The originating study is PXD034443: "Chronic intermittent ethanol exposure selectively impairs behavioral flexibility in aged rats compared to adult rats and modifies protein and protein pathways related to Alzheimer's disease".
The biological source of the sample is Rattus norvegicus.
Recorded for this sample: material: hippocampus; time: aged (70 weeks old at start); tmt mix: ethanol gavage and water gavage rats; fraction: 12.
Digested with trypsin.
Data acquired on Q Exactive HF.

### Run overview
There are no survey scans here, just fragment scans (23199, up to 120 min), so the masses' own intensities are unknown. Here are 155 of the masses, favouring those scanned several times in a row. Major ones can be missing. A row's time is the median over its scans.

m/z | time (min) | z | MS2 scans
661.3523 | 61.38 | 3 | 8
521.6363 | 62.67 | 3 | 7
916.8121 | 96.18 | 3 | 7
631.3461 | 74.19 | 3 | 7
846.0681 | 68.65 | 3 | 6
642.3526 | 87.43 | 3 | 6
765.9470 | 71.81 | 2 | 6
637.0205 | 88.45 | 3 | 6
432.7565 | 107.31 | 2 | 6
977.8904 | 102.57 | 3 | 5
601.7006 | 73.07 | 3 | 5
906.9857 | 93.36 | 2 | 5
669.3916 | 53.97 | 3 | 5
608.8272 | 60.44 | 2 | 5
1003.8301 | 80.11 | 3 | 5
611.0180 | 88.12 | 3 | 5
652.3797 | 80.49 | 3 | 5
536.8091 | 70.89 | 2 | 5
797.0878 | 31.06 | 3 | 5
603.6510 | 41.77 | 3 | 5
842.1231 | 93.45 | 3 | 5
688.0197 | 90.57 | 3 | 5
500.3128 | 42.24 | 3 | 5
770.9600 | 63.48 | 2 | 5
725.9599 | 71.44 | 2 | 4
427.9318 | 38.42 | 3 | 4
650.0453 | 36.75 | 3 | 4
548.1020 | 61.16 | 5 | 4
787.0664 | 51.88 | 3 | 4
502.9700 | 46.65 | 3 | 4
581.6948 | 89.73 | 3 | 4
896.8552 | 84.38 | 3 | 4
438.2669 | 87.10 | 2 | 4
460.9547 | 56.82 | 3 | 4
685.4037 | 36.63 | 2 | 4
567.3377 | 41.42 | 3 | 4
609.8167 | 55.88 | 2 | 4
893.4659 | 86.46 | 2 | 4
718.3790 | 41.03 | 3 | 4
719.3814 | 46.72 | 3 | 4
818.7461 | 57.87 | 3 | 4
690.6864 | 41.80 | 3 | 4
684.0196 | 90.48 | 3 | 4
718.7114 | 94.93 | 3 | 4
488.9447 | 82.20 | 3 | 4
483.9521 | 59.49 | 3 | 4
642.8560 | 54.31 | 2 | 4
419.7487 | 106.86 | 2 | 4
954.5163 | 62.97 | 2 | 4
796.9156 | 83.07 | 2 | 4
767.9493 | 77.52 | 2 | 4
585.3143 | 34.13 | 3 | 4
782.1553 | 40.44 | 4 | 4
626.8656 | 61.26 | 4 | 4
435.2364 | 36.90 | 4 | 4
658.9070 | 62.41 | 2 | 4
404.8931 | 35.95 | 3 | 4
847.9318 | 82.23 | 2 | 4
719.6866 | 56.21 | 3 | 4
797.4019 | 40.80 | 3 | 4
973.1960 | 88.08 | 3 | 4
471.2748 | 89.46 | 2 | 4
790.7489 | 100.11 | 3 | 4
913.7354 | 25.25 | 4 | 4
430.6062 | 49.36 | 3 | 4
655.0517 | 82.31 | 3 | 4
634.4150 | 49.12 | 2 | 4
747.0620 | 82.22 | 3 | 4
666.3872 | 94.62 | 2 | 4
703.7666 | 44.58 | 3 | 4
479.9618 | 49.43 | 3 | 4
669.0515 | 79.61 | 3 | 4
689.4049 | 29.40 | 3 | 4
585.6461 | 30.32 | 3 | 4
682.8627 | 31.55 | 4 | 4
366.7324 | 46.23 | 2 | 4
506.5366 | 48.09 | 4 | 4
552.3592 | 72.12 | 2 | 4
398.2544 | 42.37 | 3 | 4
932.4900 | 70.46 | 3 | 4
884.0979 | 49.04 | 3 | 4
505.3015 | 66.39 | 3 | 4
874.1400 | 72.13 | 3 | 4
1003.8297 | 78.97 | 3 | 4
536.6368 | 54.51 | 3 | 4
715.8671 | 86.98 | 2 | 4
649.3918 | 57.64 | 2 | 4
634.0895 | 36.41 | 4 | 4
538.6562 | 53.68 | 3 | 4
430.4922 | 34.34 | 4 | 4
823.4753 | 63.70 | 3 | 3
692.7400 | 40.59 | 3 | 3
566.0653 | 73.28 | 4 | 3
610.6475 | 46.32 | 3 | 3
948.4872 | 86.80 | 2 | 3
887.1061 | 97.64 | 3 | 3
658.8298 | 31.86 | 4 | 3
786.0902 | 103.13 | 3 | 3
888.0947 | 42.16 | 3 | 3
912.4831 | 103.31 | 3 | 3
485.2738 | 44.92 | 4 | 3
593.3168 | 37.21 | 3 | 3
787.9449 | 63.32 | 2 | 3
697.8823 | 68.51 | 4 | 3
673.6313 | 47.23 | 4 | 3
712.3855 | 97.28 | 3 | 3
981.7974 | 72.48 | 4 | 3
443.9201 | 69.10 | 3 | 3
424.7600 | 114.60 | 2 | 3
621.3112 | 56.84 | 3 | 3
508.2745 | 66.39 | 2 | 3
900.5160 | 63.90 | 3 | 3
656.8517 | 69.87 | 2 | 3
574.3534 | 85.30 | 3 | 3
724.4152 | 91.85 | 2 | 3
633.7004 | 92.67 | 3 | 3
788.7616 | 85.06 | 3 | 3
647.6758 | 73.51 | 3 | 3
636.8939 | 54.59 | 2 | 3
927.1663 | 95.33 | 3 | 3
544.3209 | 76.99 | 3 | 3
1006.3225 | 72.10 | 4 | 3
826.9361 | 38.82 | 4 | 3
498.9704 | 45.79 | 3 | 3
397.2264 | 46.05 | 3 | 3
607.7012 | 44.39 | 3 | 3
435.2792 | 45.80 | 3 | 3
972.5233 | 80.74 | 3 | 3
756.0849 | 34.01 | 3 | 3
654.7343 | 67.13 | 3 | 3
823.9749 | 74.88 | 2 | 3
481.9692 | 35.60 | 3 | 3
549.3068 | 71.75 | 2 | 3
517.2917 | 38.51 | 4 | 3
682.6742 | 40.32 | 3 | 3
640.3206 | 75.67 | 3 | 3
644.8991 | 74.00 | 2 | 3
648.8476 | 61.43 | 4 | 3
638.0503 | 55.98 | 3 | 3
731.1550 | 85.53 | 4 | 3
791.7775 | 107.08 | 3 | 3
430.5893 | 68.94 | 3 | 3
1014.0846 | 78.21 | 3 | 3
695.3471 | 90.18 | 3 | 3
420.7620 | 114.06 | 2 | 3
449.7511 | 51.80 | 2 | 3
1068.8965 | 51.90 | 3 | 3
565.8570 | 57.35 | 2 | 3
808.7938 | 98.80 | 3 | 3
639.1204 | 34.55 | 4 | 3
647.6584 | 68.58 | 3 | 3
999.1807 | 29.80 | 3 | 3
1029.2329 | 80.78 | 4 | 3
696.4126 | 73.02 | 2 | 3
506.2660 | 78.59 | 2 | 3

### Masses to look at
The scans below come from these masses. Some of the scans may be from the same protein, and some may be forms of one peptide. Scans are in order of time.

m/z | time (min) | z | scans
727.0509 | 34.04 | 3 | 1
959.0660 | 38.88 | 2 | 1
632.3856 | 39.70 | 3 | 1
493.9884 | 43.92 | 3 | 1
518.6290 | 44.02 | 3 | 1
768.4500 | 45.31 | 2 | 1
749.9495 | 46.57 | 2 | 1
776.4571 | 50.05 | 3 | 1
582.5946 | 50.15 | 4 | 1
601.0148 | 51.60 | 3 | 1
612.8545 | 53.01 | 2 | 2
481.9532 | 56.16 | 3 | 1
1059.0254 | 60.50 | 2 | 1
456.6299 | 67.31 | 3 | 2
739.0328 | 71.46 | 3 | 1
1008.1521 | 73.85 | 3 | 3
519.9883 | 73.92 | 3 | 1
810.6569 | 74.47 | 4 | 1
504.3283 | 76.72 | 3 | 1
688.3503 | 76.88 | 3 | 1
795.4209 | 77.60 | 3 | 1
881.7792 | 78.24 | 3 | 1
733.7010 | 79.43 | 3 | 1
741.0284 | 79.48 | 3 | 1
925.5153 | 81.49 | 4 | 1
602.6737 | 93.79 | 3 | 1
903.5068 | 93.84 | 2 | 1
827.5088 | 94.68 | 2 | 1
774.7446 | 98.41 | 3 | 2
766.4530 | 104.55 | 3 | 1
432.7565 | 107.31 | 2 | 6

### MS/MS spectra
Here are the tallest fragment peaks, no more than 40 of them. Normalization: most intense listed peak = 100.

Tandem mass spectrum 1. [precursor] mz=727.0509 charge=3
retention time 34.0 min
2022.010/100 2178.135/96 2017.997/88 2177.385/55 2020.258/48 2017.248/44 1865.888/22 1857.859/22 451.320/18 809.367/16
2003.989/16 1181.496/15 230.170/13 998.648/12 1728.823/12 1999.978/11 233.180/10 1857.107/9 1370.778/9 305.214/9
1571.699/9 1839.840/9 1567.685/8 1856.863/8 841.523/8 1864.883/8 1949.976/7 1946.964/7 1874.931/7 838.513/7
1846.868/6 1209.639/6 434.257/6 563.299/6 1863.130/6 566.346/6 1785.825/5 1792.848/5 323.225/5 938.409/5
Annotated peaks: {"intact tag": 305.21, "b1": 434.26, "y1": 451.32, "b2": 563.30, "y2": 566.35, "b4": 809.37, "b5": 938.41, "y3": 998.65, "b7": 1181.50, "y6": 1370.78, "b9": 1728.82}
What it could be: {"[TMTpro]-EEMDEQDK[TMTpro]DK[TMTpro]": "highly likely, 90%"}

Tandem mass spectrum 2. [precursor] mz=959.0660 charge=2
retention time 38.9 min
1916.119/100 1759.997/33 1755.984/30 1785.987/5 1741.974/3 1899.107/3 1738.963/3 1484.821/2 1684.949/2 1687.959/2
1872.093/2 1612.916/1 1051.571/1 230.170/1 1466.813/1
Annotated peaks: {"b7": 1466.81}
What it could be: {"[TMTpro]-K[TMTpro]ETSNLYK[TMTpro] with a sodium ion in place of a proton (+21.982 Da); the site is not settled": "about even, 40%"}

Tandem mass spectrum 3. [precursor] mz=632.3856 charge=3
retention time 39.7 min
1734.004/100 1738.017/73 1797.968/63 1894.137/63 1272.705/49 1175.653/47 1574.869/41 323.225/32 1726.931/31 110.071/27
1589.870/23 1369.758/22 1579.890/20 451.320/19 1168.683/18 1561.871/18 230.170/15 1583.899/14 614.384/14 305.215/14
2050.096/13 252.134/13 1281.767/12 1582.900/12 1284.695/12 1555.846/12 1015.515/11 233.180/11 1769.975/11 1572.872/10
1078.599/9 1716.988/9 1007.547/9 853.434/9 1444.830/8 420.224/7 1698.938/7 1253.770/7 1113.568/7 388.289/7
Annotated peaks: {"intact tag": 305.22, "y1": 451.32, "y2": 614.38, "b5": 1168.68, "a6": 1253.77, "b6": 1281.77, "b7": 1444.83}
What it could be: {"[TMTpro]-K[TMTpro]ETSNLYK[TMTpro]": "highly likely, 90%"}

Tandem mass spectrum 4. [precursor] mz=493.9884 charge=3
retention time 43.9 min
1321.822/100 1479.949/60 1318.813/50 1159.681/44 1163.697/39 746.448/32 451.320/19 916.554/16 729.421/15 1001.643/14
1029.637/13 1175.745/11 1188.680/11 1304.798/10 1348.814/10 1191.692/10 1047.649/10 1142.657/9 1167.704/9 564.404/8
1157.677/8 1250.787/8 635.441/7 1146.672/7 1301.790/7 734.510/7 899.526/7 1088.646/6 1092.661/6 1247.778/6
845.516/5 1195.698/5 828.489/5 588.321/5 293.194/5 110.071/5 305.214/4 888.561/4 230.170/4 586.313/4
Annotated peaks: {"intact tag": 305.21, "y1": 451.32, "y2": 564.40, "y3": 635.44, "b4-17": 729.42, "y4": 734.51, "b4": 746.45, "b5-17": 828.49, "b5": 845.52, "a6": 888.56, "b6-17": 899.53, "b6": 916.55, "a7": 1001.64, "b7": 1029.64, "prec": 1479.95}
What it could be: {"[TMTpro]-LRGDVAIK[TMTpro]": "more likely than not, 65%", "[TMTpro]-RDVAVAIK[TMTpro]": "less likely, 35%"}
The evidence is split between these peptides.

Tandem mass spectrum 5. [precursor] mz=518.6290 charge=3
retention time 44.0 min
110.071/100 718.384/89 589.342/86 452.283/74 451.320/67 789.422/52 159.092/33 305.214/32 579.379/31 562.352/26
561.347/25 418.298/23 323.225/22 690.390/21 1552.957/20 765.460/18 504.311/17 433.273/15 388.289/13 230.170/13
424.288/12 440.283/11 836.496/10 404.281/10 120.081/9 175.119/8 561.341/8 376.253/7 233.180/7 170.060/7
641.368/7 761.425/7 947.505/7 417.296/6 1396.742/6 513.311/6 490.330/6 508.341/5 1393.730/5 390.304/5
Annotated peaks: {"Imm-H": 110.07, "Imm-F": 120.08, "Imm-W": 159.09, "intact tag": 305.21, "a1": 424.29, "y1": 451.32, "b1": 452.28, "a2": 561.35, "y2-17": 562.35, "y2": 579.38, "b2": 589.34, "a3": 690.39, "b3": 718.38, "a4": 761.43, "y3": 765.46, "b4": 789.42, "y4": 836.50}
What it could be: {"[TMTpro]-FHEAWQK[TMTpro]": "almost certain, 99%"}

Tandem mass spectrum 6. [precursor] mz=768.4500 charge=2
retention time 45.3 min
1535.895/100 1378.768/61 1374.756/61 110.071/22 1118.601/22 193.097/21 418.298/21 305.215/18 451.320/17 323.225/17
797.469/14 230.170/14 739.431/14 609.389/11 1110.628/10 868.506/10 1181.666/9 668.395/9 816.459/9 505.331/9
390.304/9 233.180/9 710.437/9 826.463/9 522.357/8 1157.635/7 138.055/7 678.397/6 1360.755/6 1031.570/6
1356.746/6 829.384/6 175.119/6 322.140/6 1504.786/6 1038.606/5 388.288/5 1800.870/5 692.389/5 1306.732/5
Annotated peaks: {"intact tag": 305.22, "internal SYA": 322.14, "a1": 390.30, "b1": 418.30, "y1": 451.32, "b2": 505.33, "y2": 522.36, "y3": 609.39, "b3": 668.40, "y4": 710.44, "b4": 739.43, "y5": 797.47, "b5": 826.46, "y6": 868.51, "y7": 1031.57, "y8": 1118.60, "prec": 1535.90}
What it could be: {"[TMTpro]-ISYASTSAK[TMTpro]": "almost certain, 99%"}

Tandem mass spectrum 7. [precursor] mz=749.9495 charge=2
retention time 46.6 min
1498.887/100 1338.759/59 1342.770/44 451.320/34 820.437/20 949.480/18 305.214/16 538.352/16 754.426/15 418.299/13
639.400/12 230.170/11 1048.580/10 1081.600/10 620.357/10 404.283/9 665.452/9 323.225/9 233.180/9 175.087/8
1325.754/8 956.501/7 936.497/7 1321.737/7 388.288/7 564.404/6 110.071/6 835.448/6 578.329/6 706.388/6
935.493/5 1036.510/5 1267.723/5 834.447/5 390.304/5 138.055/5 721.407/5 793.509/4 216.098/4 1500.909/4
Annotated peaks: {"intact tag": 305.21, "a1": 390.30, "b1": 418.30, "y1": 451.32, "y2": 564.40, "b2": 578.33, "y3": 665.45, "b3": 706.39, "y4": 793.51, "b4": 834.45, "b5": 935.49, "b6": 1048.58, "y6": 1081.60, "prec": 1498.89}
What it could be: {"[TMTpro]-LC[Carbamidomethyl]QQTIK[TMTpro]": "almost certain, 99%"}

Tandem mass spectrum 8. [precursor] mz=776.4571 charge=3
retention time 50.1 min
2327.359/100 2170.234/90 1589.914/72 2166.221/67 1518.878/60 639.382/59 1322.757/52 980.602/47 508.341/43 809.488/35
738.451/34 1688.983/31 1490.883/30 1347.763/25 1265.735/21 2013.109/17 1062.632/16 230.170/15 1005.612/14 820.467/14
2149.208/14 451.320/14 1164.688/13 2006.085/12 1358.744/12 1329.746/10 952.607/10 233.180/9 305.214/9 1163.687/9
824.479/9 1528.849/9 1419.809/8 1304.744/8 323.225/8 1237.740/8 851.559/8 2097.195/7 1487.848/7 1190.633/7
Annotated peaks: {"intact tag": 305.21, "y1": 451.32, "y2": 508.34, "y3": 639.38, "y4": 738.45, "y5": 809.49, "b2": 851.56, "a3": 952.61, "b3": 980.60, "y7": 1005.61, "y8": 1062.63, "y9": 1163.69, "b5": 1164.69, "a6": 1237.74, "b6": 1265.74, "b7-18": 1304.74, "b7": 1322.76, "y11-18": 1329.75, "y11": 1347.76, "b8": 1419.81, "a9": 1490.88, "b9": 1518.88, "b10": 1589.91, "b11": 1688.98, "prec": 2327.36}
What it could be: {"[TMTpro]-NK[TMTpro]EPSTGPVAVMGK[TMTpro]": "almost certain, 99%"}

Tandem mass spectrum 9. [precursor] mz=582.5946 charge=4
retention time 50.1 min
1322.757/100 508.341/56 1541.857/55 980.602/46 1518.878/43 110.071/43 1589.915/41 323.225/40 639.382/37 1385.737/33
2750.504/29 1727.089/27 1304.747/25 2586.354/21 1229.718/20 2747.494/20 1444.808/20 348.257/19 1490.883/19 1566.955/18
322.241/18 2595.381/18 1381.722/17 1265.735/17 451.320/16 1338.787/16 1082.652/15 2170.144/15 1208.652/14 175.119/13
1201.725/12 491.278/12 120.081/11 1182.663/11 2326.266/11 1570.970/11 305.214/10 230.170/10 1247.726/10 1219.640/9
Same neutral mass as scan 8, in a different charge state and at about the same time. The peaks in common include scan 8's b3, b6, b7, b9, b10, y1, y2 and y3.
Annotated peaks: {"intact tag": 305.21, "y1": 451.32, "y2": 508.34, "y3": 639.38, "b3": 980.60, "b6-18": 1247.73, "b6": 1265.74, "b7-18": 1304.75, "b7": 1322.76, "a9": 1490.88, "b9": 1518.88, "b10": 1589.92}
What it could be: {"[TMTpro]-NK[TMTpro]EPSTGPVAVMGK[TMTpro]": "almost certain, 99%"}

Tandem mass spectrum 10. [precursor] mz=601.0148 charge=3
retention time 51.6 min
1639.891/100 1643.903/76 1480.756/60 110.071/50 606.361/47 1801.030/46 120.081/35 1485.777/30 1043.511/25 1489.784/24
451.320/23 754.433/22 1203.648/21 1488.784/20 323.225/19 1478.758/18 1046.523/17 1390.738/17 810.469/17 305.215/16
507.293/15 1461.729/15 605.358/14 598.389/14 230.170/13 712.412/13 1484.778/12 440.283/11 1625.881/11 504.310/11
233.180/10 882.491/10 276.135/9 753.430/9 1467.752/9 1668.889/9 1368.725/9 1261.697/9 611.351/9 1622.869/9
Annotated peaks: {"Imm-F": 120.08, "intact tag": 305.22, "y1": 451.32, "b2": 504.31, "y2": 598.39, "y4": 810.47, "b8": 1203.65, "prec": 1801.03}
What it could be: {"[TMTpro]-QAISMRPDFK[TMTpro]": "highly likely, 90%"}

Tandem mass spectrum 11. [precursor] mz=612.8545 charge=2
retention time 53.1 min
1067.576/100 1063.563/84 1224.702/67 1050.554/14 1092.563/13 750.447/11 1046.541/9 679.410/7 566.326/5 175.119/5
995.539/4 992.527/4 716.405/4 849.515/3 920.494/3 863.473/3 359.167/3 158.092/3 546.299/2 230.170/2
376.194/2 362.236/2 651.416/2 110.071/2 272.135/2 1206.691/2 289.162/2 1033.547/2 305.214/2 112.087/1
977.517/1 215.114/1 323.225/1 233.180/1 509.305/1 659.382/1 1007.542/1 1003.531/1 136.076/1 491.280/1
Annotated peaks: {"Imm-R-17": 112.09, "y1-17": 158.09, "y1": 175.12, "y2-17": 215.11, "y3-17": 272.14, "y3": 289.16, "intact tag": 305.21, "y4-17": 359.17, "b1": 362.24, "y4": 376.19, "b2": 509.31, "y6": 546.30, "b3": 566.33, "a4": 651.42, "y7": 659.38, "b4": 679.41, "y8": 716.41, "b5": 750.45, "b6": 849.52, "y9": 863.47, "prec": 1224.70}
What it could be: {"[TMTpro]-GFGIAVSGGR": "almost certain, 99%"}

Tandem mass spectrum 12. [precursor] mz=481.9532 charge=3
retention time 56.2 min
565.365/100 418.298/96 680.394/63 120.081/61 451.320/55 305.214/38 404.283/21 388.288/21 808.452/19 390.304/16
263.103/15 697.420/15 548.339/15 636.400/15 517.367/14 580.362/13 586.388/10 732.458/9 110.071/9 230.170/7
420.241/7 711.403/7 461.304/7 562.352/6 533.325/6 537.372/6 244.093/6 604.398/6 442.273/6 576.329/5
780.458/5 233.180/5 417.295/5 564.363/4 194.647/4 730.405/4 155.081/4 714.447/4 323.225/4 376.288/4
Annotated peaks: {"Imm-F": 120.08, "internal DQ": 244.09, "internal FD": 263.10, "intact tag": 305.21, "a1": 390.30, "b1": 418.30, "y1": 451.32, "a2": 537.37, "y2-17": 548.34, "b2": 565.37, "y3": 636.40, "b3": 680.39, "a4": 780.46, "b4": 808.45}
What it could be: {"[TMTpro]-LFDQANK[TMTpro]": "almost certain, 98%"}

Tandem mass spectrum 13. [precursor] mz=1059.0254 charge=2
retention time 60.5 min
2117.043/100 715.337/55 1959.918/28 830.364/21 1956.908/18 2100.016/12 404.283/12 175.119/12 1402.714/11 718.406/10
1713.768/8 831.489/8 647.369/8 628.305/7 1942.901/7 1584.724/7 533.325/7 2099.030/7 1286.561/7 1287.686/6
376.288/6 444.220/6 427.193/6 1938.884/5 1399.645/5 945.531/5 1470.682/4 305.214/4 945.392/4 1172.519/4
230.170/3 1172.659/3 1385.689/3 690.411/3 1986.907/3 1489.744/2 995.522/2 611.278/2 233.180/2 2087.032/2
Annotated peaks: {"y1": 175.12, "intact tag": 305.21, "a1": 376.29, "b1": 404.28, "y4-17": 427.19, "y4": 444.22, "b2": 533.33, "y6-17": 611.28, "y6": 628.31, "b3": 647.37, "a4": 690.41, "y7": 715.34, "b4": 718.41, "y8": 830.36, "b5": 831.49, "y9": 945.39, "b6": 945.53, "y11": 1172.52, "b8": 1172.66, "y12": 1286.56, "b9": 1287.69, "b10-17": 1385.69, "y13": 1399.65, "b10": 1402.71, "y14": 1470.68, "b11": 1489.74, "y15": 1584.72, "y16": 1713.77, "prec": 2117.04}
What it could be: {"[TMTpro]-VENALNNLDDSPSPGDR": "almost certain, 99%"}

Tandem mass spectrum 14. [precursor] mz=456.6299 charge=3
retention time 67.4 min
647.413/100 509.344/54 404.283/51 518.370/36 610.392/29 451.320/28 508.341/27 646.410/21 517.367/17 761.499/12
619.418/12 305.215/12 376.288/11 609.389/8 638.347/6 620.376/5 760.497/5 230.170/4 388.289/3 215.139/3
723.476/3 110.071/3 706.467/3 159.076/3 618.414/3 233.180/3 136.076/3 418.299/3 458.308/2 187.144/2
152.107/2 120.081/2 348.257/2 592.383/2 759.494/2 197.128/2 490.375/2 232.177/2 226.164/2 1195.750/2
Annotated peaks: {"y1^2": 226.16, "intact tag": 305.22, "a1": 376.29, "b1": 404.28, "y1": 451.32, "y2": 508.34, "b2": 517.37, "y3": 609.39, "a3": 618.41, "b3": 646.41, "b4": 759.49}
What it could be: {"[TMTpro]-VLELTGK[TMTpro]": "almost certain, 99%"}

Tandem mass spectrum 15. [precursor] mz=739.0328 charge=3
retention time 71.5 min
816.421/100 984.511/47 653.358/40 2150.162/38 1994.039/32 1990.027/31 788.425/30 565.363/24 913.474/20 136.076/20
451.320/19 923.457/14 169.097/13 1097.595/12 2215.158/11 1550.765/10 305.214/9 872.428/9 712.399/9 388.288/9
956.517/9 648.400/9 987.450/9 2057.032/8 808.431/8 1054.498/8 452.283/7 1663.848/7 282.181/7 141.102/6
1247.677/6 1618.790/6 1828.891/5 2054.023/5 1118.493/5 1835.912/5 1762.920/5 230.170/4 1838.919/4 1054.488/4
Annotated peaks: {"Imm-Y": 136.08, "internal PA-28": 141.10, "internal PA": 169.10, "internal PAL": 282.18, "intact tag": 305.21, "y1": 451.32, "b1": 452.28, "y2": 565.36, "y3-64": 648.40, "b4": 653.36, "y3": 712.40, "a5": 788.43, "y4-64": 808.43, "b5": 816.42, "y4": 872.43, "b6": 913.47, "y5-64": 923.46, "a7": 956.52, "b7": 984.51, "y5": 987.45, "y6-64": 1054.50, "b8": 1097.60, "y6": 1118.49}
What it could be: {"[TMTpro]-FSGGYPALMDC[Carbamidomethyl]M[Oxidation]NK[TMTpro]": "almost certain, 99%"}

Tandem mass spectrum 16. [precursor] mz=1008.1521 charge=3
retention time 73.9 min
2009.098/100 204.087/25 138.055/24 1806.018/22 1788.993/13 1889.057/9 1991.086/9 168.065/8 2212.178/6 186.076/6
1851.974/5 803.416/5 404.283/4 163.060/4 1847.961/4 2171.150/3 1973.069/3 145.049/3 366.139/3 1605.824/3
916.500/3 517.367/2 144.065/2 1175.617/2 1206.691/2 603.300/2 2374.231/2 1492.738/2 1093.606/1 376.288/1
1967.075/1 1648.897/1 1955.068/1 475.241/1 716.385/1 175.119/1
Annotated peaks: {"ox HexNAc fragment": 138.06, "ox HexNAc fragment": 144.07, "ox HexNAc-2H2O": 168.07, "y1": 175.12, "ox HexNAc-H2O": 186.08, "ox HexNAc": 204.09, "ox HexHexNAc": 366.14, "a1": 376.29, "b1": 404.28, "y3": 475.24, "b2": 517.37, "y4": 603.30, "y5": 716.39, "y6": 803.42, "y7": 916.50, "y10": 1175.62, "Y0": 1806.02, "Y1": 2009.10, "Y2": 2212.18, "Y3": 2374.23}
What it could be: {"[TMTpro]-VLN[Glycan:HexNAc2Hex5]STAISLQWNR": "highly likely, 90%"}

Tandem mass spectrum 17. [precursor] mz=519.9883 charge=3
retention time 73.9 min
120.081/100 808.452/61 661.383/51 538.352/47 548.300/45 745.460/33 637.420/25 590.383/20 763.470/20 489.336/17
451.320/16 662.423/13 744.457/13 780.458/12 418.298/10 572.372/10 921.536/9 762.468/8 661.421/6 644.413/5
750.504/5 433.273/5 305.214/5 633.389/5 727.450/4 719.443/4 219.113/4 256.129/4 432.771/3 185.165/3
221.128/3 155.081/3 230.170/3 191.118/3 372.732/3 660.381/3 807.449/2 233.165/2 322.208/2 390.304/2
Annotated peaks: {"Imm-F": 120.08, "intact tag": 305.21, "b1": 433.27, "y1": 451.32, "y2": 538.35, "b2": 548.30, "a3": 633.39, "y3": 637.42, "b3": 661.38, "y4": 750.50, "a4": 780.46, "b4": 808.45, "b5": 921.54}
What it could be: {"[TMTpro]-QDLFIVSK[TMTpro]": "almost certain, 99%"}

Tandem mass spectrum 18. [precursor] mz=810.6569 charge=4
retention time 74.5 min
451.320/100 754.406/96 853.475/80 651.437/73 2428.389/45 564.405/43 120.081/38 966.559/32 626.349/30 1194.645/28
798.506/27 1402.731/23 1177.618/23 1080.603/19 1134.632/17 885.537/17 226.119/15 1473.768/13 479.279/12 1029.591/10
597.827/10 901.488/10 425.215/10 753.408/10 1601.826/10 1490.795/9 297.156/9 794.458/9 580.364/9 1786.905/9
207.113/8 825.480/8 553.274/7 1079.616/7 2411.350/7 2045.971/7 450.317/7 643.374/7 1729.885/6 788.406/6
Annotated peaks: {"Imm-F": 120.08, "internal PQ": 226.12, "internal PQA": 297.16, "internal PQAQ": 425.22, "y1": 451.32, "b2": 479.28, "internal PQAQQ": 553.27, "y2": 564.41, "b3": 626.35, "y3": 651.44, "b4": 754.41, "y4": 798.51, "a5": 825.48, "b5": 853.48, "y5": 885.54, "b6": 966.56, "y7": 1029.59, "b7": 1080.60, "b8-17": 1177.62, "b8": 1194.65, "b10-17": 1402.73, "b11-17": 1473.77, "b11": 1490.80, "b12-17": 1601.83, "b13-17": 1729.89, "b14-17": 1786.91, "y16": 2045.97}
What it could be: {"[TMTpro]-SSFQVLNNPQAQQGC[Carbamidomethyl]SC[Carbamidomethyl]GSSFSIK[TMTpro]": "almost certain, 99%"}

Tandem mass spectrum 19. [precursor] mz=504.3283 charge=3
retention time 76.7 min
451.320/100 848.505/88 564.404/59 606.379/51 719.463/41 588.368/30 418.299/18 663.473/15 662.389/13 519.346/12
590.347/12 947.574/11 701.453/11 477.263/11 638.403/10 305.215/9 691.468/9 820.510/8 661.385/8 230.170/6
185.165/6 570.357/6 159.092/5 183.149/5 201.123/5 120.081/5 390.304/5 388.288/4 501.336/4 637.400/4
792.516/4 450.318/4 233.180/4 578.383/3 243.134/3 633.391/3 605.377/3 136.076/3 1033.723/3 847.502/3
Annotated peaks: {"internal SL": 201.12, "internal LE": 243.13, "intact tag": 305.22, "a1": 390.30, "b1": 418.30, "y1": 451.32, "b2-18": 501.34, "b2": 519.35, "y2": 564.40, "a3": 578.38, "b3-18": 588.37, "b3": 606.38, "y3": 663.47, "a4": 691.47, "b4-18": 701.45, "b4": 719.46, "y4": 792.52, "a5": 820.51, "b5": 848.51, "b6": 947.57}
What it could be: {"[TMTpro]-ITSLEVIK[TMTpro]": "almost certain, 99%"}

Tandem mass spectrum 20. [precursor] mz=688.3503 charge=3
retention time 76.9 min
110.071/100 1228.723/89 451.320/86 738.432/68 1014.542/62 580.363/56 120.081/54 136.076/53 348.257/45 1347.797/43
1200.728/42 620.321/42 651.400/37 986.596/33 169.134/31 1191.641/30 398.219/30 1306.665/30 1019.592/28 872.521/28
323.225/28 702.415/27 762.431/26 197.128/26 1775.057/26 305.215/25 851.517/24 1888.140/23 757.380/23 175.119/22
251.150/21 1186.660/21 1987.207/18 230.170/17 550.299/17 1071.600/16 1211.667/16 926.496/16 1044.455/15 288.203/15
Annotated peaks: -
What it could be: no confident match

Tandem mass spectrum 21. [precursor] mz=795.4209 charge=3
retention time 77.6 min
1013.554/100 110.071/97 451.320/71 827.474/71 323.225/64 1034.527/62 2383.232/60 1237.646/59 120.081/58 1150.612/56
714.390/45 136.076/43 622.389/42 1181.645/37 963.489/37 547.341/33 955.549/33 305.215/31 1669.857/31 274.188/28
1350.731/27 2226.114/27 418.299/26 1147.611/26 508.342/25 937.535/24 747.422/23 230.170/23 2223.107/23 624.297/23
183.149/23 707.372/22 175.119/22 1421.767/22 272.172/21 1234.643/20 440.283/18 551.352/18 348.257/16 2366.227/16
Annotated peaks: {"Imm-H": 110.07, "y1": 175.12, "y2": 272.17, "intact tag": 305.22, "b1": 418.30, "b2": 547.34, "b3": 707.37, "y6": 714.39, "y7": 827.47, "b5": 963.49, "y8": 1013.55, "b6": 1034.53, "b7": 1147.61, "y9": 1150.61, "b8": 1234.64, "y10": 1237.65, "y11": 1350.73, "y12": 1421.77}
What it could be: {"[TMTpro]-LEC[Carbamidomethyl]QQALSHWLSNQIPR": "almost certain, 99%"}

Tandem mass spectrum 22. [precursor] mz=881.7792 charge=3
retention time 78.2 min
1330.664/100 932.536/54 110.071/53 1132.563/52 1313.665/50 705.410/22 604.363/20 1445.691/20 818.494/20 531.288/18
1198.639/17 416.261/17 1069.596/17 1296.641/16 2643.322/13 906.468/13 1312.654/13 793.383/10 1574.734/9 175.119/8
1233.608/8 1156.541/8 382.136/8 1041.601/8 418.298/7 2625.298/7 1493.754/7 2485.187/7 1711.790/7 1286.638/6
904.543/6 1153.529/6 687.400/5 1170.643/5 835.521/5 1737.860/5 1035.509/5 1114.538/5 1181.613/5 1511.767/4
Annotated peaks: {"Imm-H": 110.07, "y1": 175.12, "internal HED": 382.14, "y3": 416.26, "b1": 418.30, "y4": 531.29, "b3": 604.36, "b4-18": 687.40, "b4": 705.41, "y6": 793.38, "b5": 818.49, "a6": 904.54, "y7": 906.47, "b6": 932.54, "y8": 1035.51, "a7": 1041.60, "b7": 1069.60, "b17^2": 1114.54, "y9": 1132.56, "a8": 1170.64, "b8-17": 1181.61, "b8": 1198.64, "y10": 1233.61, "b9-17": 1296.64, "y11-18": 1312.65, "b9": 1313.67, "y11": 1330.66, "y12": 1445.69, "b11-18": 1493.75, "b11": 1511.77, "y13": 1574.73, "y14": 1711.79, "b13": 1737.86, "prec": 2643.32}
What it could be: {"[TMTpro]-LADTLNHEDPTPEIFDDIQR": "almost certain, 99%"}

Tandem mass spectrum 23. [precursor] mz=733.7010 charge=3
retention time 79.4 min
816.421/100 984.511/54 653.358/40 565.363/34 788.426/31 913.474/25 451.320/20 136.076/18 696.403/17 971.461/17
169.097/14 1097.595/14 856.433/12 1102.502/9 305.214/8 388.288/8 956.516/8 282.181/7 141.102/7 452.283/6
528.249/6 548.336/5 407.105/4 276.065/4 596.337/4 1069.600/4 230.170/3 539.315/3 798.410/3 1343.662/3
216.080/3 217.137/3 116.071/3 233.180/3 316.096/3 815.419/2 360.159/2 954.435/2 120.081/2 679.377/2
Compared with scan 15, the neutral mass is about 16.00 Da lighter. Recurring here: scan 15's b1, b4, b5, b6, b7, b8, y1 and y2. Moved by the same mass: that scan's y3 to 696.40, y4 to 856.43, y5 to 971.46, y6 to 1102.50.
Annotated peaks: {"Imm-F": 120.08, "Imm-Y": 136.08, "internal PA-28": 141.10, "internal PA": 169.10, "internal DC[Carbamidomethyl]": 276.07, "internal PAL": 282.18, "intact tag": 305.21, "internal LMD": 360.16, "internal MDC[Carbamidomethyl]": 407.11, "y1": 451.32, "b1": 452.28, "internal PALMD": 528.25, "b2": 539.32, "y2-17": 548.34, "y2": 565.36, "b3": 596.34, "b4": 653.36, "y3-17": 679.38, "y3": 696.40, "a5": 788.43, "b5-18": 798.41, "b5": 816.42, "y4": 856.43, "b6": 913.47, "y5-17": 954.44, "a7": 956.52, "y5": 971.46, "b7": 984.51, "a8": 1069.60, "b8": 1097.60, "y6": 1102.50, "b10": 1343.66}
What it could be: {"[TMTpro]-FSGGYPALMDC[Carbamidomethyl]MNK[TMTpro]": "almost certain, 99%"}

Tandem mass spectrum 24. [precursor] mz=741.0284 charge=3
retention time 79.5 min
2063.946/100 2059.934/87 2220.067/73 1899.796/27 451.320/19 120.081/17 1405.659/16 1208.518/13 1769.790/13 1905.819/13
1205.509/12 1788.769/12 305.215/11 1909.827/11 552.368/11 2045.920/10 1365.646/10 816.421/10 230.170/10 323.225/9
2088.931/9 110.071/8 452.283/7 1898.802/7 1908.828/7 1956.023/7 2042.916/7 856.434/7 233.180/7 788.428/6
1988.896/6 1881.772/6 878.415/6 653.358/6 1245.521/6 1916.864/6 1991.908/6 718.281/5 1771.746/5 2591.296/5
Annotated peaks: {"Imm-F": 120.08, "intact tag": 305.22, "y1": 451.32, "b1": 452.28, "b4": 653.36, "a5": 788.43, "b5": 816.42, "y4": 856.43, "b10": 1365.65, "y9": 1405.66, "y13": 1769.79}
What it could be: {"[TMTpro]-FSGGYPALMDC[Carbamidomethyl]MNK[TMTpro], carrying a sodium ion in place of a proton (+21.982 Da) at an undetermined site": "about even, 40%"}

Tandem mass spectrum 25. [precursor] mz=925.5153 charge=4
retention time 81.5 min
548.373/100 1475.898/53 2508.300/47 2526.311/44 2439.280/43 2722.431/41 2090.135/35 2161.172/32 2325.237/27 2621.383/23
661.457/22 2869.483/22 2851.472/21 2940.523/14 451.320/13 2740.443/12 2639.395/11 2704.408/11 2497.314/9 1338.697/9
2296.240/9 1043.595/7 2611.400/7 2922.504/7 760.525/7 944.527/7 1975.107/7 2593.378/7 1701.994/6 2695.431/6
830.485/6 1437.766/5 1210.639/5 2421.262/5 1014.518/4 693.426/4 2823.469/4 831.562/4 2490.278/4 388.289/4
Annotated peaks: {"y1": 451.32, "y2": 548.37, "y3": 661.46, "b3": 693.43, "y4": 760.53, "b4": 830.49, "y5": 831.56, "b5": 944.53, "b6": 1043.60, "b15-18^2": 1210.64, "b7": 1475.90, "b9": 1701.99, "b11": 1975.11, "b12": 2090.14, "b13": 2161.17, "b15-17": 2421.26, "b16-17": 2508.30, "b17-17": 2621.38, "b18-17": 2722.43, "b19-17": 2851.47, "b20-17": 2922.50}
What it could be: {"[TMTpro]-IQFHNVK[TMTpro]PEC[Carbamidomethyl]LDAYNSLTEAVLPK[TMTpro]": "almost certain, 99%"}

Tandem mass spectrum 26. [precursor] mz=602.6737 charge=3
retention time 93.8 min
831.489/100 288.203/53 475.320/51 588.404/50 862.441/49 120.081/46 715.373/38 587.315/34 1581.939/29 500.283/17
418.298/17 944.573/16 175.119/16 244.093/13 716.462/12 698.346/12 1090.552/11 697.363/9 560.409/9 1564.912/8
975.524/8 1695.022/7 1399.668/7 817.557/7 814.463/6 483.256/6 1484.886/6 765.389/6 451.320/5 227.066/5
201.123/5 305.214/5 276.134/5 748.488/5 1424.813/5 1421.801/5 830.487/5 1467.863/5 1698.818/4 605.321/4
Annotated peaks: {"Imm-F": 120.08, "y1": 175.12, "internal QD": 244.09, "internal FQ": 276.13, "y2": 288.20, "intact tag": 305.21, "b1": 418.30, "b2": 475.32, "y4-17": 483.26, "y4": 500.28, "a3": 560.41, "y5": 587.32, "b3": 588.40, "y6-18": 697.36, "y6-17": 698.35, "y6": 715.37, "b4": 716.46, "b5-17": 814.46, "b5": 831.49, "y7": 862.44, "b6": 944.57, "y8": 975.52, "y9": 1090.55}
What it could be: {"[TMTpro]-LGLQDLFQSPDLR": "almost certain, 99%"}

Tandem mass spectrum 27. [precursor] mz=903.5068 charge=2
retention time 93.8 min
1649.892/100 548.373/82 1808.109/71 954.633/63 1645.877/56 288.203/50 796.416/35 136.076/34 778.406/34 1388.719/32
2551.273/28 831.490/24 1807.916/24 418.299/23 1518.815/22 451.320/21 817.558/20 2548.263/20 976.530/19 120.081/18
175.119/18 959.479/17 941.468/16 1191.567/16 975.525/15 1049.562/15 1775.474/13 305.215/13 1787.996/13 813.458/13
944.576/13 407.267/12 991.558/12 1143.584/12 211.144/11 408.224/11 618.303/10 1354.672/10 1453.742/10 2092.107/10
The same neutral mass as scan 26, at another charge and at about the same time. Shared peaks include that scan's b1, b5, b6, y1, y2 and y8.
Annotated peaks: {"Imm-F": 120.08, "y1": 175.12, "y2": 288.20, "intact tag": 305.22, "b1": 418.30, "b5": 831.49, "b6": 944.58, "y8": 975.53, "y8 iso1": 976.53, "y12": 1388.72, "b11": 1518.82}
What it could be: {"[TMTpro]-LGLQDLFQSPDLR": "highly likely, 90%"}

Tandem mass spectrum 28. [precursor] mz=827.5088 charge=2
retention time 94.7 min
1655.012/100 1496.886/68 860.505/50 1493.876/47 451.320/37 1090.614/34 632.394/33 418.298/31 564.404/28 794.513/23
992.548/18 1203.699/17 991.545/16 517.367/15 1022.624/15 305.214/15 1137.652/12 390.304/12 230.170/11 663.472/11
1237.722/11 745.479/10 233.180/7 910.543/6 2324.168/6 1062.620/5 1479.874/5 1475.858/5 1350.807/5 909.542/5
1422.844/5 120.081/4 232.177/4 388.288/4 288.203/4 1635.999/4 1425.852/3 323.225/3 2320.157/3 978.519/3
Annotated peaks: {"intact tag": 305.21, "a1": 390.30, "b1": 418.30, "y1": 451.32, "b2": 517.37, "y2": 564.40, "b3": 632.39, "y3": 663.47, "b4": 745.48, "y4": 794.51, "b5": 860.51, "y5": 909.54, "b6": 991.55, "b6 iso1": 992.55, "y6": 1022.62, "a7": 1062.62, "b7": 1090.61, "y7": 1137.65, "b8": 1203.70}
What it could be: {"[TMTpro]-LVDLDMVLK[TMTpro]": "almost certain, 99%"}

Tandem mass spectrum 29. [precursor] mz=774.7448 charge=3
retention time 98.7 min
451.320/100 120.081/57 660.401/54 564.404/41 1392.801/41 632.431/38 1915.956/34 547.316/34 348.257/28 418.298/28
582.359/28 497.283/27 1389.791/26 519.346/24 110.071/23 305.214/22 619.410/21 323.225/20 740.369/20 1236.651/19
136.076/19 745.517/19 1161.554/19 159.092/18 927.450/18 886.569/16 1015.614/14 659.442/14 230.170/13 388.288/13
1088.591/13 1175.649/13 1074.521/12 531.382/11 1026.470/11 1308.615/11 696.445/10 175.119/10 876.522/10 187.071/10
Annotated peaks: {"Imm-F": 120.08, "Imm-W": 159.09, "y1": 175.12, "intact tag": 305.21, "y4": 497.28, "b2": 547.32, "b3": 660.40, "y6": 740.37, "b5": 886.57, "b6": 1015.61}
What it could be: {"[TMTpro]-NQLLLEFSFWNEPQPR": "highly likely, 90%"}

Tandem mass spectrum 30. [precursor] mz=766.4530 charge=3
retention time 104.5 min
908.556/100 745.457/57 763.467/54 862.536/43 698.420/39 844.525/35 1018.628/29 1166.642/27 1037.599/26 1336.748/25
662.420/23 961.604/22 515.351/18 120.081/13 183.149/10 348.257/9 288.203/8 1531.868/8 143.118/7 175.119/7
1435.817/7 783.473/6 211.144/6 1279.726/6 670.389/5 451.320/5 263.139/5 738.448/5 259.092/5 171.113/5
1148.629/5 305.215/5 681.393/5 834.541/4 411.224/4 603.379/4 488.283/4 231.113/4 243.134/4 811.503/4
Annotated peaks: {"Imm-F": 120.08, "internal GL-28": 143.12, "internal GL": 171.11, "y1": 175.12, "internal PL-28": 183.15, "internal PL": 211.14, "internal LE": 243.13, "internal EE": 259.09, "y2": 288.20, "intact tag": 305.22, "internal PLAE": 411.22, "y4": 488.28, "b2": 515.35, "b3": 662.42, "y6-17": 681.39, "y6": 698.42, "b4-18": 745.46, "b4": 763.47, "y7": 811.50, "a5": 834.54, "b5-18": 844.53, "b5": 862.54, "y8": 908.56, "b6": 961.60, "b7": 1018.63, "y9": 1037.60, "y10-18": 1148.63, "y10": 1166.64, "y11": 1279.73, "y12": 1336.75, "y13": 1435.82}
What it could be: {"[TMTpro]-PLFTVVGLEEPLPLAEIR": "almost certain, 99%"}

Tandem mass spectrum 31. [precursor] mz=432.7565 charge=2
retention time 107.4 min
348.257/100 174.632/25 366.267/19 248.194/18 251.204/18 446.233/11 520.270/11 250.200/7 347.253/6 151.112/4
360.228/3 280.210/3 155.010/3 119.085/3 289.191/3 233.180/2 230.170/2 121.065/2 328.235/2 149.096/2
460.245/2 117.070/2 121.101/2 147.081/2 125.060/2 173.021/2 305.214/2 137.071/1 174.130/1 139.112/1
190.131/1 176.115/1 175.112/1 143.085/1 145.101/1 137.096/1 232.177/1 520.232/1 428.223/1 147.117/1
Annotated peaks: -
What it could be: not identified

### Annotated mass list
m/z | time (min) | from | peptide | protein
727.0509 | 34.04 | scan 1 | [TMTpro]-EEMDEQDK[TMTpro]DK[TMTpro] | Thrap3
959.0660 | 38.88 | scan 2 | [TMTpro]-K[TMTpro]ETSNLYK[TMTpro] with a sodium ion in place of a proton (+21.982 Da) (unlocalised) (only a guess) | Nipsnap1, if the peptide is right
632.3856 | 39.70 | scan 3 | [TMTpro]-K[TMTpro]ETSNLYK[TMTpro] | Nipsnap1
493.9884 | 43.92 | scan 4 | [TMTpro]-LRGDVAIK[TMTpro] (uncertain) | Arfip2, if the peptide is right
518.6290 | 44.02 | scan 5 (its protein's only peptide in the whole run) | [TMTpro]-FHEAWQK[TMTpro] | Ctps2 (rests on one peptide)
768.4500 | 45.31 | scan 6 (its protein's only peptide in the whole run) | [TMTpro]-ISYASTSAK[TMTpro] | Grm3 (or a close relative) (rests on one peptide)
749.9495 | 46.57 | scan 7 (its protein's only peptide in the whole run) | [TMTpro]-LC[Carbamidomethyl]QQTIK[TMTpro] | Rcbtb2 (rests on one peptide)
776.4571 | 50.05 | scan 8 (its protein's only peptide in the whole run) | [TMTpro]-NK[TMTpro]EPSTGPVAVMGK[TMTpro] | Dnajb5 (rests on one peptide)
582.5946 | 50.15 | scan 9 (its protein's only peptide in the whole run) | [TMTpro]-NK[TMTpro]EPSTGPVAVMGK[TMTpro] | Dnajb5 (rests on one peptide)
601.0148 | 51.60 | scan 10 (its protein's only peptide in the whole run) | [TMTpro]-QAISMRPDFK[TMTpro] | Tmtc3 (rests on one peptide)
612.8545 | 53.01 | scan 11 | [TMTpro]-GFGIAVSGGR | Tjp2
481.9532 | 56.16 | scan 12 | [TMTpro]-LFDQANK[TMTpro] | Tjp2
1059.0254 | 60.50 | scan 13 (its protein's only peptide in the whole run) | [TMTpro]-VENALNNLDDSPSPGDR | Shroom2 (rests on one peptide)
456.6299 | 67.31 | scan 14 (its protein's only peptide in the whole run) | [TMTpro]-VLELTGK[TMTpro] | ES1 protein homolog, mitochondrial (P56571) (rests on one peptide)
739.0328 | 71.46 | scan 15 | [TMTpro]-FSGGYPALMDC[Carbamidomethyl]M[Oxidation]NK[TMTpro] | Nipsnap1
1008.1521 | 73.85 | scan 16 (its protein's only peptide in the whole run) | [TMTpro]-VLN[Glycan:HexNAc2Hex5]STAISLQWNR | Nfasc (rests on one peptide)
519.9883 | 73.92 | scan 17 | [TMTpro]-QDLFIVSK[TMTpro] | Akr1b1
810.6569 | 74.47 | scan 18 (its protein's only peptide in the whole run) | [TMTpro]-SSFQVLNNPQAQQGC[Carbamidomethyl]SC[Carbamidomethyl]GSSFSIK[TMTpro] | Isca2 (rests on one peptide)
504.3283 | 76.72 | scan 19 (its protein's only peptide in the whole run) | [TMTpro]-ITSLEVIK[TMTpro] | Pf4 (rests on one peptide)
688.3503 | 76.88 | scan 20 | unknown | -
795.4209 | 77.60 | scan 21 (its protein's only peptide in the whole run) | [TMTpro]-LEC[Carbamidomethyl]QQALSHWLSNQIPR | Arhgap23 (rests on one peptide)
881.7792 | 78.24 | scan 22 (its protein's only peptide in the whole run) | [TMTpro]-LADTLNHEDPTPEIFDDIQR | Snx13 (rests on one peptide)
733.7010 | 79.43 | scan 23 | [TMTpro]-FSGGYPALMDC[Carbamidomethyl]MNK[TMTpro] | Nipsnap1
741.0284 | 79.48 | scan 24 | [TMTpro]-FSGGYPALMDC[Carbamidomethyl]MNK[TMTpro], carrying a sodium ion in place of a proton (+21.982 Da) at an undetermined site (only a guess) | Nipsnap1, if the peptide is right
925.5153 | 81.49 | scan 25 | [TMTpro]-IQFHNVK[TMTpro]PEC[Carbamidomethyl]LDAYNSLTEAVLPK[TMTpro] | Nipsnap1
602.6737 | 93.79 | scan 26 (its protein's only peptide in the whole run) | [TMTpro]-LGLQDLFQSPDLR | Serpinf2 (rests on one peptide)
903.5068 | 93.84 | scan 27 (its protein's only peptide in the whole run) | [TMTpro]-LGLQDLFQSPDLR | Serpinf2 (rests on one peptide)
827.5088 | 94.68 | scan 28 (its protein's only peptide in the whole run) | [TMTpro]-LVDLDMVLK[TMTpro] | Aldh2 (rests on one peptide)
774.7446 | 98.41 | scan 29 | [TMTpro]-NQLLLEFSFWNEPQPR | Nipsnap1
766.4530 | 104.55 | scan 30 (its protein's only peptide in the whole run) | [TMTpro]-PLFTVVGLEEPLPLAEIR | Kti12 (rests on one peptide)
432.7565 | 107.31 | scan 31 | unknown | -

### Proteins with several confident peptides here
- Scans 3, 15, 23, 25 and 29: 4 peptides of Nipsnap homolog 1 (Nipsnap1, A0A8I6ALY8). These scans cover residues 96-127, 158-171 and 194-209 of its 314 residues. Scans 2 and 24 may belong here too.
- Scans 11 and 12: 2 peptides of Tight junction protein 2 (Tjp2, A0ABK0LFN1). These scans cover residues 88-97 and 887-893 of its 1234 residues.